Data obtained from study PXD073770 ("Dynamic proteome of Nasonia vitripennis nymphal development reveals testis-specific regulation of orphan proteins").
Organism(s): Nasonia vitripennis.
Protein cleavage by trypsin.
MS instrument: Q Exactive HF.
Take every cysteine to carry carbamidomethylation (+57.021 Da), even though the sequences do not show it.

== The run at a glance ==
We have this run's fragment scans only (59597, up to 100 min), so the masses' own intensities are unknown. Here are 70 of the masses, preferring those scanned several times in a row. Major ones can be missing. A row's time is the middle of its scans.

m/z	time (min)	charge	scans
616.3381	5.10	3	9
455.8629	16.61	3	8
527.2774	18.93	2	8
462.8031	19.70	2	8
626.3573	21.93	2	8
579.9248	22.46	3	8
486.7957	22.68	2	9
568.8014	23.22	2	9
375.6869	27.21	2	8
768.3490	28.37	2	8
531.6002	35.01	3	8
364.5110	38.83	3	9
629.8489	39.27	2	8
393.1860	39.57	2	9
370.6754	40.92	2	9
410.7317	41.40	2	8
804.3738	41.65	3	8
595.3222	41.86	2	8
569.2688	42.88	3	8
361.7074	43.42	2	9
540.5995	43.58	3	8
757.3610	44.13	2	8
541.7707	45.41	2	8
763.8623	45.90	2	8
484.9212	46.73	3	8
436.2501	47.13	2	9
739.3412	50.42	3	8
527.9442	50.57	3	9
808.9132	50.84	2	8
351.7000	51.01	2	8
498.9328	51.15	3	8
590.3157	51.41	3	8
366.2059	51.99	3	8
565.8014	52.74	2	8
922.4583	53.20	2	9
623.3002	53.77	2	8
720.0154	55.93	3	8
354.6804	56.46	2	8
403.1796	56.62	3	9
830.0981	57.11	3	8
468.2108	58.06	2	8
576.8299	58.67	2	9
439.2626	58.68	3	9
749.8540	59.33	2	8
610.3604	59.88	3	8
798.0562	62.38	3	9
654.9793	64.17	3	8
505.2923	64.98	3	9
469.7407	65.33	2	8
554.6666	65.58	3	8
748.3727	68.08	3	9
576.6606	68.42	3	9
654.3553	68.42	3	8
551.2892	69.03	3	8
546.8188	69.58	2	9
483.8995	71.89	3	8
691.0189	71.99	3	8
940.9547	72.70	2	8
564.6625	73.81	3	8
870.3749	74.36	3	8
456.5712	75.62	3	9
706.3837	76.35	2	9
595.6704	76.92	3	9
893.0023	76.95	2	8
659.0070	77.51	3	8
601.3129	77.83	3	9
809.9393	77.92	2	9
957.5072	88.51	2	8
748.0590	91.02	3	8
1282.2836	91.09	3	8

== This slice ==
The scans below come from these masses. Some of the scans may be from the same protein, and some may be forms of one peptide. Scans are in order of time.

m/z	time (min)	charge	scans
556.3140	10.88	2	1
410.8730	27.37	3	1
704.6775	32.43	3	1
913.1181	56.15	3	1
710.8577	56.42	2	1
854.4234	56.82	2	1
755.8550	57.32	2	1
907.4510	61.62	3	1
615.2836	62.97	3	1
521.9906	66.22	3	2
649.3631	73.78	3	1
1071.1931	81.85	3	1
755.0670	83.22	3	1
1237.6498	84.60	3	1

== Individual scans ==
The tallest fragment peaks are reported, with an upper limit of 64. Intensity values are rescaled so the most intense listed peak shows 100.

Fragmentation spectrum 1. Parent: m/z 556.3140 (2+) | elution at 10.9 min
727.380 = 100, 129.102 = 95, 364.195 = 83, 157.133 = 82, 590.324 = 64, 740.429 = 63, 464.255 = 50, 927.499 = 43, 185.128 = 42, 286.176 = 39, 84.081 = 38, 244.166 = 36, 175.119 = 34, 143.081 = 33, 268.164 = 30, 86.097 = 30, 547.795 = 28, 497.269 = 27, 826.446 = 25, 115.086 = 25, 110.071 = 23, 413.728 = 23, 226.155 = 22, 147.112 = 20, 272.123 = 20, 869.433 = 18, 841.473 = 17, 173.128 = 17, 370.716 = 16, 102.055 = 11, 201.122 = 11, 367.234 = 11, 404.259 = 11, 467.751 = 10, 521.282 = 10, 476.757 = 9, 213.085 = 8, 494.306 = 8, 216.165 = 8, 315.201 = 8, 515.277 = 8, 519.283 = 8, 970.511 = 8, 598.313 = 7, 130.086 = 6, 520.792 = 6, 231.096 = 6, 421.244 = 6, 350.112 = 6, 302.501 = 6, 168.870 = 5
Best hit: AITVHADTKR
Confidence: 99%
Labelled peaks: 84.081 is immonium K-NH3; 86.097 is immonium L/I; 110.071 is immonium H; 157.133 is a2; 173.128 is int(TV-CO); 175.119 is y1; 185.128 is b2; 201.122 is int(TV); 268.164 is b3-H2O; 286.176 is b3; 364.195 is y6++; 367.234 is b4-H2O; 404.259 is y3; 413.728 is y7++; 464.255 is y8++; 519.283 is y4; 520.792 is y9++; 547.795 is precursor-NH3++; 590.324 is y5; 727.380 is y6; 826.446 is y7; 927.499 is y8
Apparently also in the isolation window: AAETPKAEAPK, charge 2, m/z 556.80; its peaks: 143.081 is b2; 147.112 is y1; 244.166 is y2; 272.123 is b3; 315.201 is y3; 515.277 is y5; 740.429 is y7; 841.473 is y8; 869.433 is b9; 970.511 is y9

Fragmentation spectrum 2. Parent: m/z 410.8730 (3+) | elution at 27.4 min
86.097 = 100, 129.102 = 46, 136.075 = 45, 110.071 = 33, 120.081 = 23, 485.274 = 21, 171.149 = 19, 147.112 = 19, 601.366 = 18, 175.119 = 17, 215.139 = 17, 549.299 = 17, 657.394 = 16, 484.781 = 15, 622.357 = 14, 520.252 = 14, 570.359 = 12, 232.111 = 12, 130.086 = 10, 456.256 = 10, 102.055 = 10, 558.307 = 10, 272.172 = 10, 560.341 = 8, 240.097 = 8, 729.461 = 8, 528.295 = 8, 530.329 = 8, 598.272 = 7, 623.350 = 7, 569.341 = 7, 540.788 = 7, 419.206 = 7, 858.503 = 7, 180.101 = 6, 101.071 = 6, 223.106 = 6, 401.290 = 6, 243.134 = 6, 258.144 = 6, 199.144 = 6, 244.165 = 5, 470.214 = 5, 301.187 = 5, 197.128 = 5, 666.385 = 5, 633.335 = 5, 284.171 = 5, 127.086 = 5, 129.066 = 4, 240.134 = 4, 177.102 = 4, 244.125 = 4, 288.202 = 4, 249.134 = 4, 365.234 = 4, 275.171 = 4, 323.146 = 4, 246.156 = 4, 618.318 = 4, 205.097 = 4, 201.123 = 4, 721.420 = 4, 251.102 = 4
Best hit: ANHFQITM(ox)PR
Confidence: 99%
Labelled peaks: 86.097 is immonium L/I; 101.071 is immonium Q; 110.071 is immonium H; 120.081 is immonium F; 175.119 is y1; 272.172 is y2; 323.146 is b3; 419.206 is y3; 456.256 is y4-CH4SO; 470.214 is b4; 520.252 is y4; 569.341 is y5-CH4SO; 598.272 is b5; 633.335 is y5
Apparently also in the isolation window: IEQEKAELLR, charge 3, m/z 410.23; its peaks: 243.134 is b2; 288.202 is y2; 530.329 is y4; 601.366 is y5; 729.461 is y6; 858.503 is y7

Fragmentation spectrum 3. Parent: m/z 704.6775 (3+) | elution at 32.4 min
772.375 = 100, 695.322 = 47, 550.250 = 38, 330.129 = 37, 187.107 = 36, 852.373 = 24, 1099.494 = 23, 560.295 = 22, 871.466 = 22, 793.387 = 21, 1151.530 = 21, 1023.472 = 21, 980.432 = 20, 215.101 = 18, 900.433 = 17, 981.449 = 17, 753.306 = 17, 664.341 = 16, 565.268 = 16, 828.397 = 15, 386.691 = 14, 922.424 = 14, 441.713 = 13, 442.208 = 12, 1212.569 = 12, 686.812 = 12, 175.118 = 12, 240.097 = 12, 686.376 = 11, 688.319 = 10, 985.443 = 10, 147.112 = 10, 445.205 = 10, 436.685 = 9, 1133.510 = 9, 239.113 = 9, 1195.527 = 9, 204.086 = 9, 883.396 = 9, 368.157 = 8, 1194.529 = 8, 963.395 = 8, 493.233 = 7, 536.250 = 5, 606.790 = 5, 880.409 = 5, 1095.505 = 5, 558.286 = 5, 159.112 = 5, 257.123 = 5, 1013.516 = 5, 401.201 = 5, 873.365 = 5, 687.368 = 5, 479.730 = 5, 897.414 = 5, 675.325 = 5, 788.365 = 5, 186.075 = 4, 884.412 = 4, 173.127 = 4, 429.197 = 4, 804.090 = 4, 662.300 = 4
Best hit: GYVHHYDINIQPDKCPR
Confidence: 99%
Labelled peaks: 175.118 is y1; 386.691 is y6++; 436.685 is b7++; 441.713 is y7-H2O++; 442.208 is y7-NH3++; 493.233 is b8++; 550.250 is b9++; 560.295 is y4; 606.790 is b10++; 662.300 is b11-NH3++; 675.325 is y5; 772.375 is y6; 828.397 is y13++; 883.396 is y7-NH3; 900.433 is y7; 985.443 is b8; 1013.516 is y8; 1099.494 is b9; 1212.569 is b10
Apparently also in the isolation window: DVDVQVENM(ox)ESK, charge 2, m/z 704.81; its peaks: 147.112 is y1; 215.101 is b2; 330.129 is b3; 429.197 is b4; 753.306 is y6; 852.373 is y7; 980.432 is y8; 1194.529 is y10

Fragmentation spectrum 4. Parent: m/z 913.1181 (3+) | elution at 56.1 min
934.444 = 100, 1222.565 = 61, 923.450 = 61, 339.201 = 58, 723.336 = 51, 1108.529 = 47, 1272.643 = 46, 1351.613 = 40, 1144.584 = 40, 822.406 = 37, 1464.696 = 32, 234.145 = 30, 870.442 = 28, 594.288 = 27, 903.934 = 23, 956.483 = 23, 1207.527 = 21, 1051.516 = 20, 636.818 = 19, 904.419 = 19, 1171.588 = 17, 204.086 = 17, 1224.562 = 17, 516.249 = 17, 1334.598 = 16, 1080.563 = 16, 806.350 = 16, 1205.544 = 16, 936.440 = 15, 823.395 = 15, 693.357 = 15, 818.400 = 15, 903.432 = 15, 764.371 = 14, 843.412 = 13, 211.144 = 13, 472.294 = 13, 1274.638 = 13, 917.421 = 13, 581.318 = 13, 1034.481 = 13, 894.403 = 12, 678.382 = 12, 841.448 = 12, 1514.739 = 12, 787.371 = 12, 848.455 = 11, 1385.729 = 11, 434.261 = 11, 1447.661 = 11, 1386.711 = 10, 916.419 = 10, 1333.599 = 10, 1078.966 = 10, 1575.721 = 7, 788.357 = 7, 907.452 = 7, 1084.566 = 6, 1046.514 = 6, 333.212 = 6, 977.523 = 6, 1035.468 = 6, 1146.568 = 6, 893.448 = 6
Best hit: KPAQM(ox)QSFPLQLENGQTVECTVSK at M+1
Confidence: 98%
Labelled peaks: 211.144 is int(PL); 234.145 is y2; 333.212 is y3; 339.201 is int(PLQ); 434.261 is y4; 516.249 is b9++; 594.288 is y5; 636.818 is b11++; 693.357 is b12++; 723.336 is y6; 787.371 is b7; 788.357 is y14-NH3++; 822.406 is y7; 843.412 is b15++; 870.442 is b8-CH4SO; 893.448 is y16-NH3++; 907.452 is b16++; 916.419 is b8-H2O; 917.421 is b8-NH3; 923.450 is y8; 934.444 is b8; 1034.481 is y9-NH3; 1051.516 is y9; 1108.529 is y10; 1144.584 is b10; 1205.544 is y11-NH3; 1222.565 is y11; 1272.643 is b11; 1333.599 is y12-H2O; 1334.598 is y12-NH3; 1351.613 is y12; 1385.729 is b12; 1447.661 is y13-NH3; 1464.696 is y13; 1514.739 is b13; 1575.721 is y14-NH3

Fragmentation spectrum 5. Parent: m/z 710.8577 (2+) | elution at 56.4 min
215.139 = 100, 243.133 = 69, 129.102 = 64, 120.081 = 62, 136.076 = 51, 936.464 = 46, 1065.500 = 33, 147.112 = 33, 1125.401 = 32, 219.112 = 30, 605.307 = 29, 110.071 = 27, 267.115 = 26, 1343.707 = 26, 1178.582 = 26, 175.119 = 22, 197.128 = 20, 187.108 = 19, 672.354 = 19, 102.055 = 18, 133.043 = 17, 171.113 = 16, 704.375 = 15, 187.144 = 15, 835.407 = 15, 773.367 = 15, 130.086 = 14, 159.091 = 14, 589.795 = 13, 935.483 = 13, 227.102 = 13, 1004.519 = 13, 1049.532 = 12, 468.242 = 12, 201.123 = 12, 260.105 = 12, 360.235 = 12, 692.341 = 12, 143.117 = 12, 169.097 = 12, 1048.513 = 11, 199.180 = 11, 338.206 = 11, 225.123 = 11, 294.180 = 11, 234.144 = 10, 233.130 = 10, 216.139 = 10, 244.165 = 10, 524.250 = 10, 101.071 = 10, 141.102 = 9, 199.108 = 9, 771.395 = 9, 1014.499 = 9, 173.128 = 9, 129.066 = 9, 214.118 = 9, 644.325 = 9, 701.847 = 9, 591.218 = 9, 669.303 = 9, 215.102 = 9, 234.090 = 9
Best hit: EIIETMVHAYSK
Confidence: 99%
Labelled peaks: 102.055 is a1; 110.071 is immonium H; 129.102 is y1-H2O; 130.086 is y1-NH3; 136.076 is immonium Y; 147.112 is y1; 215.139 is a2; 225.123 is b2-H2O; 234.144 is y2; 243.133 is b2; 338.206 is b3-H2O; 468.242 is y4; 524.250 is y9-H2O++; 589.795 is y10++; 605.307 is y5; 701.847 is precursor-H2O++; 704.375 is y6; 835.407 is y7; 936.464 is y8; 1065.500 is y9; 1178.582 is y10

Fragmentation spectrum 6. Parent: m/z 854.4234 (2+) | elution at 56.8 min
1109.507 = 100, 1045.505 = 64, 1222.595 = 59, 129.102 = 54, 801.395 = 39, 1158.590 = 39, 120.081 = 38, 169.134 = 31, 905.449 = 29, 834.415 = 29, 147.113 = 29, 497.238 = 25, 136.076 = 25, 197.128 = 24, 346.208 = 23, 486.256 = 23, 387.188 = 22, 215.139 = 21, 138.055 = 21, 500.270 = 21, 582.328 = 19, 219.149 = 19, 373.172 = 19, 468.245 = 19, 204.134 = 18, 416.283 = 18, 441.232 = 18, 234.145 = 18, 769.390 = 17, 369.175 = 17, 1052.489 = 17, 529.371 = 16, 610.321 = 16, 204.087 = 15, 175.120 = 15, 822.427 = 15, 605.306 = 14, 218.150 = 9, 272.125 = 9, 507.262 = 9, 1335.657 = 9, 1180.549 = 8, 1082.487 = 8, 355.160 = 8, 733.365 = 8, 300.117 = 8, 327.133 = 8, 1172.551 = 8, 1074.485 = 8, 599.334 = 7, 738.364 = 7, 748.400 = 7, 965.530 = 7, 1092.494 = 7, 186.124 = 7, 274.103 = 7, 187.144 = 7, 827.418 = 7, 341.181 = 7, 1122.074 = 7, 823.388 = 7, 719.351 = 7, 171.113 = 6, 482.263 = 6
Best hit: VGDTLLGM(ox)ATQCVQAK
Confidence: 99%
Labelled peaks: 129.102 is a2; 147.113 is y1; 218.150 is y2; 272.125 is b3; 274.103 is int(GDT); 346.208 is y3; 355.160 is b4-H2O; 373.172 is b4; 387.188 is int(GDTL); 468.245 is b5-H2O; 486.256 is b5; 599.334 is b6; 605.306 is y5; 733.365 is y6; 822.427 is precursor-CH4SO++; 834.415 is y7; 905.449 is y8; 1045.505 is y10-CH4SO; 1052.489 is y9; 1092.494 is y10-NH3; 1109.507 is y10; 1158.590 is y11-CH4SO; 1222.595 is y11

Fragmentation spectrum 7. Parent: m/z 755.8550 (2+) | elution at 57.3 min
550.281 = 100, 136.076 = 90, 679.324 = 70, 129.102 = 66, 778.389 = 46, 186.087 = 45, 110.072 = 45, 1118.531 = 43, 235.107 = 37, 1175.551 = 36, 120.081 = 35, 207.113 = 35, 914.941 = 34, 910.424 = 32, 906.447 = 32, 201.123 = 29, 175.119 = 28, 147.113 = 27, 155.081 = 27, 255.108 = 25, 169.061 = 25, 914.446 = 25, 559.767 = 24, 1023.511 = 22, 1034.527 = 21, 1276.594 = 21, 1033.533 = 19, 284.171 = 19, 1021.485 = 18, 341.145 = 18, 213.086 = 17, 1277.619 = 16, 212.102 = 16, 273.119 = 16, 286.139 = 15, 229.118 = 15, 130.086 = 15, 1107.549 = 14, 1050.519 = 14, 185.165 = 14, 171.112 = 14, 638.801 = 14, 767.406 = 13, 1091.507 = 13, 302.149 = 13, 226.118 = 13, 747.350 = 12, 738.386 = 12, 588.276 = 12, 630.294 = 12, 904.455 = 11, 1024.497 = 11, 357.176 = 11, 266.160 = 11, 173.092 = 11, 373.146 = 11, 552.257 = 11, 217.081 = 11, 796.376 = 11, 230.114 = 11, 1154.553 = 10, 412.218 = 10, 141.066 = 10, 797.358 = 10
Best hit: YATGPDQVEPMFR
Confidence: 99%
Labelled peaks: 120.081 is immonium F; 136.076 is immonium Y; 155.081 is int(GP); 173.092 is int(AT); 175.119 is y1; 201.123 is int(VE-CO); 207.113 is a2; 212.102 is int(ATG-H2O); 213.086 is int(PD); 229.118 is int(VE); 230.114 is int(ATG); 235.107 is b2; 341.145 is int(PDQ); 357.176 is int(QVE); 550.281 is y4; 559.767 is y9++; 588.276 is y10++; 630.294 is y11-NH3++; 638.801 is y11++; 679.324 is y5; 778.389 is y6; 906.447 is y7; 1021.485 is y8; 1118.531 is y9; 1175.551 is y10; 1276.594 is y11

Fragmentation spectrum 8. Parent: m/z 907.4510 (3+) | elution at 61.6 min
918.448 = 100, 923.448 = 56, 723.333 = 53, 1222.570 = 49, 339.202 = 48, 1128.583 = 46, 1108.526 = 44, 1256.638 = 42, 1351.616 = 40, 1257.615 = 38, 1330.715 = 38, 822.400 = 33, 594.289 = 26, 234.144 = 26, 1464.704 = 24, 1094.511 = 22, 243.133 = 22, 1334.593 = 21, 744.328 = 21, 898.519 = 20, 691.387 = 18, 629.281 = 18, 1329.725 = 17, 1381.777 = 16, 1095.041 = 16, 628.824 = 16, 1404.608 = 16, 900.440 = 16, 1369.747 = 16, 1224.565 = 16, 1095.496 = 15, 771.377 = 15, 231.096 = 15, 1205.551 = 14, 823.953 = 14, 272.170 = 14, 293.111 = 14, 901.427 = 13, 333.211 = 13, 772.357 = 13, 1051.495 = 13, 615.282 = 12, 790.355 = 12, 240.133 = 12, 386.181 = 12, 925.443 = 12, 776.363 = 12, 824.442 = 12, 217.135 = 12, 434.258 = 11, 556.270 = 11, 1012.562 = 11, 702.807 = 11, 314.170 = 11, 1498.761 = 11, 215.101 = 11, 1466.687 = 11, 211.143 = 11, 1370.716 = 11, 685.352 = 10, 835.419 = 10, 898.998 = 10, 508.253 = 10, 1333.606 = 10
Best hit: KPAQMQSFPLQLENGQTVECTVSK
Confidence: 99%
Labelled peaks: 211.143 is int(PL); 234.144 is y2; 243.133 is int(LE); 333.211 is y3; 339.202 is int(PLQ); 434.258 is y4; 508.253 is b9++; 594.289 is y5; 628.824 is b11++; 723.333 is y6; 771.377 is b7; 822.400 is y7; 835.419 is b15++; 900.440 is b8-H2O; 901.427 is b8-NH3; 918.448 is b8; 923.448 is y8; 1051.495 is y9; 1108.526 is y10; 1128.583 is b10; 1205.551 is y11-NH3; 1222.570 is y11; 1256.638 is b11; 1333.606 is y12-H2O; 1334.593 is y12-NH3; 1351.616 is y12; 1464.704 is y13; 1498.761 is b13

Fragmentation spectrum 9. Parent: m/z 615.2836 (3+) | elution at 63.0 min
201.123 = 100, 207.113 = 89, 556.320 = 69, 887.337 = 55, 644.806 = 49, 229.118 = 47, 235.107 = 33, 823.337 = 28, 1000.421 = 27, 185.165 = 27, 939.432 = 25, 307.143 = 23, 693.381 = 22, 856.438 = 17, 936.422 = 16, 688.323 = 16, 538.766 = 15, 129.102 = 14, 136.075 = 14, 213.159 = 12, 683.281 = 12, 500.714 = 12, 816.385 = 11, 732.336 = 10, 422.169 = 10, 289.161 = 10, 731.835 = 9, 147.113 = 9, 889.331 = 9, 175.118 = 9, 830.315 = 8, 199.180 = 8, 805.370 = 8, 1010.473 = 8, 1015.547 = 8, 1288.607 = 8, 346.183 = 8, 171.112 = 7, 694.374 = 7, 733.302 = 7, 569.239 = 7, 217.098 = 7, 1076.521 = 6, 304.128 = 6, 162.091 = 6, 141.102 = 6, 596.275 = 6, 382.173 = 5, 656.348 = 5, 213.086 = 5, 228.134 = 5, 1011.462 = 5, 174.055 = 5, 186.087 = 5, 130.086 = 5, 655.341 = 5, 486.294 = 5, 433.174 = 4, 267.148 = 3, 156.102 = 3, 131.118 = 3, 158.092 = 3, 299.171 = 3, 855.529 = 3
Best hit: SFFSSPDGYYHPLGGGR
Confidence: 99%
Labelled peaks: 136.075 is immonium Y; 158.092 is y1-NH3; 171.112 is int(LG); 175.118 is y1; 207.113 is a2; 213.086 is int(PD); 217.098 is b2-H2O; 228.134 is int(LGG); 235.107 is b2; 289.161 is y3; 346.183 is y4; 382.173 is b3; 433.174 is int(PDGY); 538.766 is y10++; 556.320 is y6; 596.275 is y11++; 644.806 is y12++; 688.323 is y13++; 693.381 is y7; 731.835 is y14++; 732.336 is y14++ M+1; 805.370 is y15++; 856.438 is y8; 1076.521 is y10; 1288.607 is y12
Apparently also in the isolation window: DILGM(ox)NFDCK, charge 2, m/z 614.77; its peaks: 147.113 is y1; 229.118 is b2; 307.143 is y2; 422.169 is y3; 569.239 is y4; 683.281 is y5; 830.315 is y6; 887.337 is y7; 1000.421 is y8

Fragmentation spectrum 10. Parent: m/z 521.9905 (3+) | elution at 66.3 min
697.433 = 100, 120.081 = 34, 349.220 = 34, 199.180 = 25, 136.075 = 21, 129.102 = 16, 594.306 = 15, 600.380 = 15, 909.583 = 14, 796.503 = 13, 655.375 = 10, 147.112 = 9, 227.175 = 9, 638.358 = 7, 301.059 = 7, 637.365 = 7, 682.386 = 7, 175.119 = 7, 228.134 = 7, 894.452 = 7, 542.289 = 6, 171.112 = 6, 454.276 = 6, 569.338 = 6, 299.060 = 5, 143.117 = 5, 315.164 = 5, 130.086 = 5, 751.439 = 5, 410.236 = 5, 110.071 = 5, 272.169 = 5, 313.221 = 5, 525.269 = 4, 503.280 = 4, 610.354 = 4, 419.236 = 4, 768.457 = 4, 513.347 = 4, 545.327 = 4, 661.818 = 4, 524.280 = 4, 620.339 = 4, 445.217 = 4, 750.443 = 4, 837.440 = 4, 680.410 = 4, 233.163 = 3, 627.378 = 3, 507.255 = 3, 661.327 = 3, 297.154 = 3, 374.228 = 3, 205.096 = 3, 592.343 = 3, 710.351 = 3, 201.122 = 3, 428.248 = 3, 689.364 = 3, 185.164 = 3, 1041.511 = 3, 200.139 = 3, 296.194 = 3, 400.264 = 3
Best hit: LGGINSILVPSIRPK
Confidence: 99%
Labelled peaks: 129.102 is y1-H2O; 130.086 is y1-NH3; 143.117 is a2; 147.112 is y1; 171.112 is b2; 199.180 is int(IL-CO); 200.139 is a3; 201.122 is int(SI); 227.175 is int(IL); 228.134 is b3; 297.154 is int(INS-H2O); 315.164 is int(INS); 349.220 is y6++; 400.264 is y3; 428.248 is int(INSI); 454.276 is int(PSIR); 513.347 is y4; 524.280 is b6-H2O; 525.269 is b6-NH3; 542.289 is b6; 600.380 is y5; 627.378 is a7; 637.365 is b7-H2O; 655.375 is b7; 680.410 is y6-NH3; 697.433 is y6; 750.443 is b8-H2O; 751.439 is b8-NH3; 768.457 is b8; 796.503 is y7; 909.583 is y8

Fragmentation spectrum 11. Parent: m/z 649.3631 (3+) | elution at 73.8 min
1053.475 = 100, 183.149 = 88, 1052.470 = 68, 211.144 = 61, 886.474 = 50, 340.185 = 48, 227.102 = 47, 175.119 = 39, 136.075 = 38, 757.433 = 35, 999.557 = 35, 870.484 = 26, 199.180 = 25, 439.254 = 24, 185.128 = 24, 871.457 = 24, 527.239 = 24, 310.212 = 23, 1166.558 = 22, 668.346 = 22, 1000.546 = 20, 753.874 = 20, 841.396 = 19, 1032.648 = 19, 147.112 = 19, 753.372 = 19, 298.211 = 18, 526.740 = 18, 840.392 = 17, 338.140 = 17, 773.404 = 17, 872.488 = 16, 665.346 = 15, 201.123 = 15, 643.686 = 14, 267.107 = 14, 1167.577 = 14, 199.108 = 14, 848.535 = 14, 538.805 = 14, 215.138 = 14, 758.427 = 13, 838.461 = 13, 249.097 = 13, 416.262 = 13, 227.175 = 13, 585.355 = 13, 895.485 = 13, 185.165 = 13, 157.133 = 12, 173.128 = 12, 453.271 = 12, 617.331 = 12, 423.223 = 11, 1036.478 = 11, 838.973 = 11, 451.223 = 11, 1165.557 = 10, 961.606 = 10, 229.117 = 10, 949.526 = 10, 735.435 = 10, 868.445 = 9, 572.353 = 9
Best hit: RNPLLYYRPWGELLR
Confidence: 90%
Labelled peaks: 136.075 is immonium Y; 175.119 is y1; 538.805 is b8++; 643.686 is precursor-NH3+++; 668.346 is y10-NH3++; 757.433 is b6; 773.404 is b12++; 838.461 is y13++; 870.484 is y7; 886.474 is b14++; 895.485 is y14++

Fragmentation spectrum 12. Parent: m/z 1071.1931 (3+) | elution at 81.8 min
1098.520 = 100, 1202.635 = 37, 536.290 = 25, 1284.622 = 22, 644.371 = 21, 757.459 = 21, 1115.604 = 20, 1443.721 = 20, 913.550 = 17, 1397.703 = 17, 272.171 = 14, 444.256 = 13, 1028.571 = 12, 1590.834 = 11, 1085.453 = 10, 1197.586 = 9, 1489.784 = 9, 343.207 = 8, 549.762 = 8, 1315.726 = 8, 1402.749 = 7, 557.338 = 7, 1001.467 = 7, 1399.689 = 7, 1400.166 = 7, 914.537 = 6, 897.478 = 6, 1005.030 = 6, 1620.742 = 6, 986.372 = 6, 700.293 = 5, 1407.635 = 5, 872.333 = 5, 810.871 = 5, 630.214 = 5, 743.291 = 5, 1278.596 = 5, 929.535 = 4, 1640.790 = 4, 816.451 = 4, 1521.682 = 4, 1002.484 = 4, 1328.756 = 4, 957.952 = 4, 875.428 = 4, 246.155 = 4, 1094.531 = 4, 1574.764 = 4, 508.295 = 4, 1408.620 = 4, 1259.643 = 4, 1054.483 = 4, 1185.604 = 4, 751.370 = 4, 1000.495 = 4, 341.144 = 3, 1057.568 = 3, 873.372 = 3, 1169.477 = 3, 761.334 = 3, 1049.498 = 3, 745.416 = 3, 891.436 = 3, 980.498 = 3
Best hit: KYMIPEQCDIENVTSSLSSDGVLSITAPR at M+1
Confidence: 99%
Labelled peaks: 272.171 is y2; 343.207 is y3; 444.256 is y4; 508.295 is a4; 536.290 is b4; 557.338 is y5; 630.214 is int(PEQCD); 644.371 is y6; 757.459 is y7; 761.334 is b12++; 810.871 is b13++; 913.550 is y9; 1028.571 is y10; 1115.604 is y11; 1185.604 is y12-NH3; 1202.635 is y12; 1278.596 is b10; 1315.726 is y13; 1402.749 is y14; 1407.635 is b11; 1489.784 is y15; 1521.682 is b12; 1590.834 is y16; 1620.742 is b13

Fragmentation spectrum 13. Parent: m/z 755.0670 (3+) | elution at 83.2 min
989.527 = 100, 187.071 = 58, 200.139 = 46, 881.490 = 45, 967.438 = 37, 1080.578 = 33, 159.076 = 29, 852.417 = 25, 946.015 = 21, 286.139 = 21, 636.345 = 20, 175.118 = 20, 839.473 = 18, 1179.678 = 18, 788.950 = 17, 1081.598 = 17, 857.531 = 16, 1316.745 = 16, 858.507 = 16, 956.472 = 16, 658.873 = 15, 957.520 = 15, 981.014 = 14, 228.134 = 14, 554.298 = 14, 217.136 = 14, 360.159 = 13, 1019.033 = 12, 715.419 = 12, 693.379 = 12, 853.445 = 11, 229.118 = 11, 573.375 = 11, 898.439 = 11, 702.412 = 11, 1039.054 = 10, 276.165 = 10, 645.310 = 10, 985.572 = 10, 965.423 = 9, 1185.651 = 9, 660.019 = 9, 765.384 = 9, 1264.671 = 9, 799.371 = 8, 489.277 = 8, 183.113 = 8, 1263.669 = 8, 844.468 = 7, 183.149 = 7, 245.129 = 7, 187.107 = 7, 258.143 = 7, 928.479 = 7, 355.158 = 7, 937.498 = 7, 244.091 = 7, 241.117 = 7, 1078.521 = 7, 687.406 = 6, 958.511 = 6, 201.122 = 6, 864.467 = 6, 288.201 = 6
Best hit: DAVSEGQFLHVLQHELTAIR
Confidence: 99%
Labelled peaks: 159.076 is a2; 175.118 is y1; 187.071 is b2; 187.107 is int(VS); 258.143 is a3; 286.139 is b3; 288.201 is y2; 355.158 is b4-H2O; 573.375 is y5; 658.873 is y11++; 660.019 is y17+++; 702.412 is y6; 715.419 is y12++; 788.950 is y13++; 839.473 is y7; 844.468 is y14-NH3++; 881.490 is y15++; 937.498 is y16-NH3++; 946.015 is y16++; 981.014 is y17-NH3++; 989.527 is y17++; 1039.054 is y18++; 1179.678 is y10; 1316.745 is y11

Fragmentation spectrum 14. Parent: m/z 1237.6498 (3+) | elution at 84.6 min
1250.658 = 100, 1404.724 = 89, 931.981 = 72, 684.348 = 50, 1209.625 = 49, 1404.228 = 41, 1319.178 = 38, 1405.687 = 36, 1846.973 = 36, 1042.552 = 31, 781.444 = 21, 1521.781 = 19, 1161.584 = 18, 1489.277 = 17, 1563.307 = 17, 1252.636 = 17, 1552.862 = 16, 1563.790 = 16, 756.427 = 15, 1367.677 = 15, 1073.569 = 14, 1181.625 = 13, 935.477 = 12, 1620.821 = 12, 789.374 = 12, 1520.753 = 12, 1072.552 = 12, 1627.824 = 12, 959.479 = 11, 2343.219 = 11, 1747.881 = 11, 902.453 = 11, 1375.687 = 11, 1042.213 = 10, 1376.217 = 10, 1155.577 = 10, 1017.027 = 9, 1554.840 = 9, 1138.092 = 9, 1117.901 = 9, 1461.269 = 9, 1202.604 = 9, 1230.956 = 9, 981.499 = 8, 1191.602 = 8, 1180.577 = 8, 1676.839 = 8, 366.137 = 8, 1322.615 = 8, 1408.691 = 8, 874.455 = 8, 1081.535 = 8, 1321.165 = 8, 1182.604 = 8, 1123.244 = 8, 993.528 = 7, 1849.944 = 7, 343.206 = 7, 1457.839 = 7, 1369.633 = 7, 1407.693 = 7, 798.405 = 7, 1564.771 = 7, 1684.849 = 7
Best hit: LLDQDFGIGLHPEQLAVPGILDQYYSPMVRPAR at M+2
Confidence: 90%
Labelled peaks: 343.206 is y3; 684.348 is y11++; 789.374 is b7; 798.405 is y13++; 874.455 is b16++; 902.453 is b8; 931.981 is y16++; 959.479 is b9; 981.499 is y17++; 1017.027 is y18++; 1072.552 is b10; 1073.569 is y19++; 1123.244 is y30+++; 1161.584 is y31+++; 1181.625 is a11; 1191.602 is b11-H2O; 1209.625 is b11; 1230.956 is precursor-H2O+++; 1250.658 is y22++; 1319.178 is y23++; 1367.677 is y11; 1404.228 is y25++; 1404.724 is y25++ M+1; 1489.277 is y27++; 1563.790 is b14; 1676.839 is b15; 1747.881 is b16; 1846.973 is b17

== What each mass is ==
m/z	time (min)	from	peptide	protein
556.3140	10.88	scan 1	AITVHADTKR	Protein argonaute-1 (A0A7M7Q9H8)
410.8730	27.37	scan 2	ANHFQITM(ox)PR	Protein argonaute-1 (A0A7M7Q9H8)
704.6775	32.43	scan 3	GYVHHYDINIQPDKCPR	Protein argonaute-1 (A0A7M7Q9H8)
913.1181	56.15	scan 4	KPAQM(ox)QSFPLQLENGQTVECTVSK at M+1	Protein argonaute-1 (A0A7M7Q9H8)
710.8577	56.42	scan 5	EIIETMVHAYSK	Protein argonaute-1 (A0A7M7Q9H8)
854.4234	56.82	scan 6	VGDTLLGM(ox)ATQCVQAK	Protein argonaute-1 (A0A7M7Q9H8)
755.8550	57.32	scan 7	YATGPDQVEPMFR	Protein argonaute-1 (A0A7M7Q9H8)
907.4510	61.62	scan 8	KPAQMQSFPLQLENGQTVECTVSK	Protein argonaute-1 (A0A7M7Q9H8)
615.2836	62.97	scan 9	SFFSSPDGYYHPLGGGR	Protein argonaute-1 (A0A7M7Q9H8)
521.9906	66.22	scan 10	LGGINSILVPSIRPK	Protein argonaute-1 (A0A7M7Q9H8)
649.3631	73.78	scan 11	RNPLLYYRPWGELLR	SHSP domain-containing protein (A0A7M7TCA2)
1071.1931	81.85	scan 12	KYMIPEQCDIENVTSSLSSDGVLSITAPR at M+1	SHSP domain-containing protein (A0A7M7TCA2)
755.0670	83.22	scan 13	DAVSEGQFLHVLQHELTAIR	Protein argonaute-1 (A0A7M7Q9H8)
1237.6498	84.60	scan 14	LLDQDFGIGLHPEQLAVPGILDQYYSPMVRPAR at M+2	SHSP domain-containing protein (A0A7M7TCA2)

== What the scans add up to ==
- Scans 1, 2, 3, 4, 5, 6, 7, 8, 9, 10 and 13: 10 peptides of Protein argonaute-1 (A0A7M7Q9H8). These scans cover residues 73-99, 104-115, 210-226, 317-340, 531-543, 572-587, 608-622, 707-726 and 883-892 of its 897 residues.
- Scans 11, 12 and 14: 3 peptides of SHSP domain-containing protein (100118094, A0A7M7TCA2). These scans cover residues 21-68 and 131-159 of its 199 residues.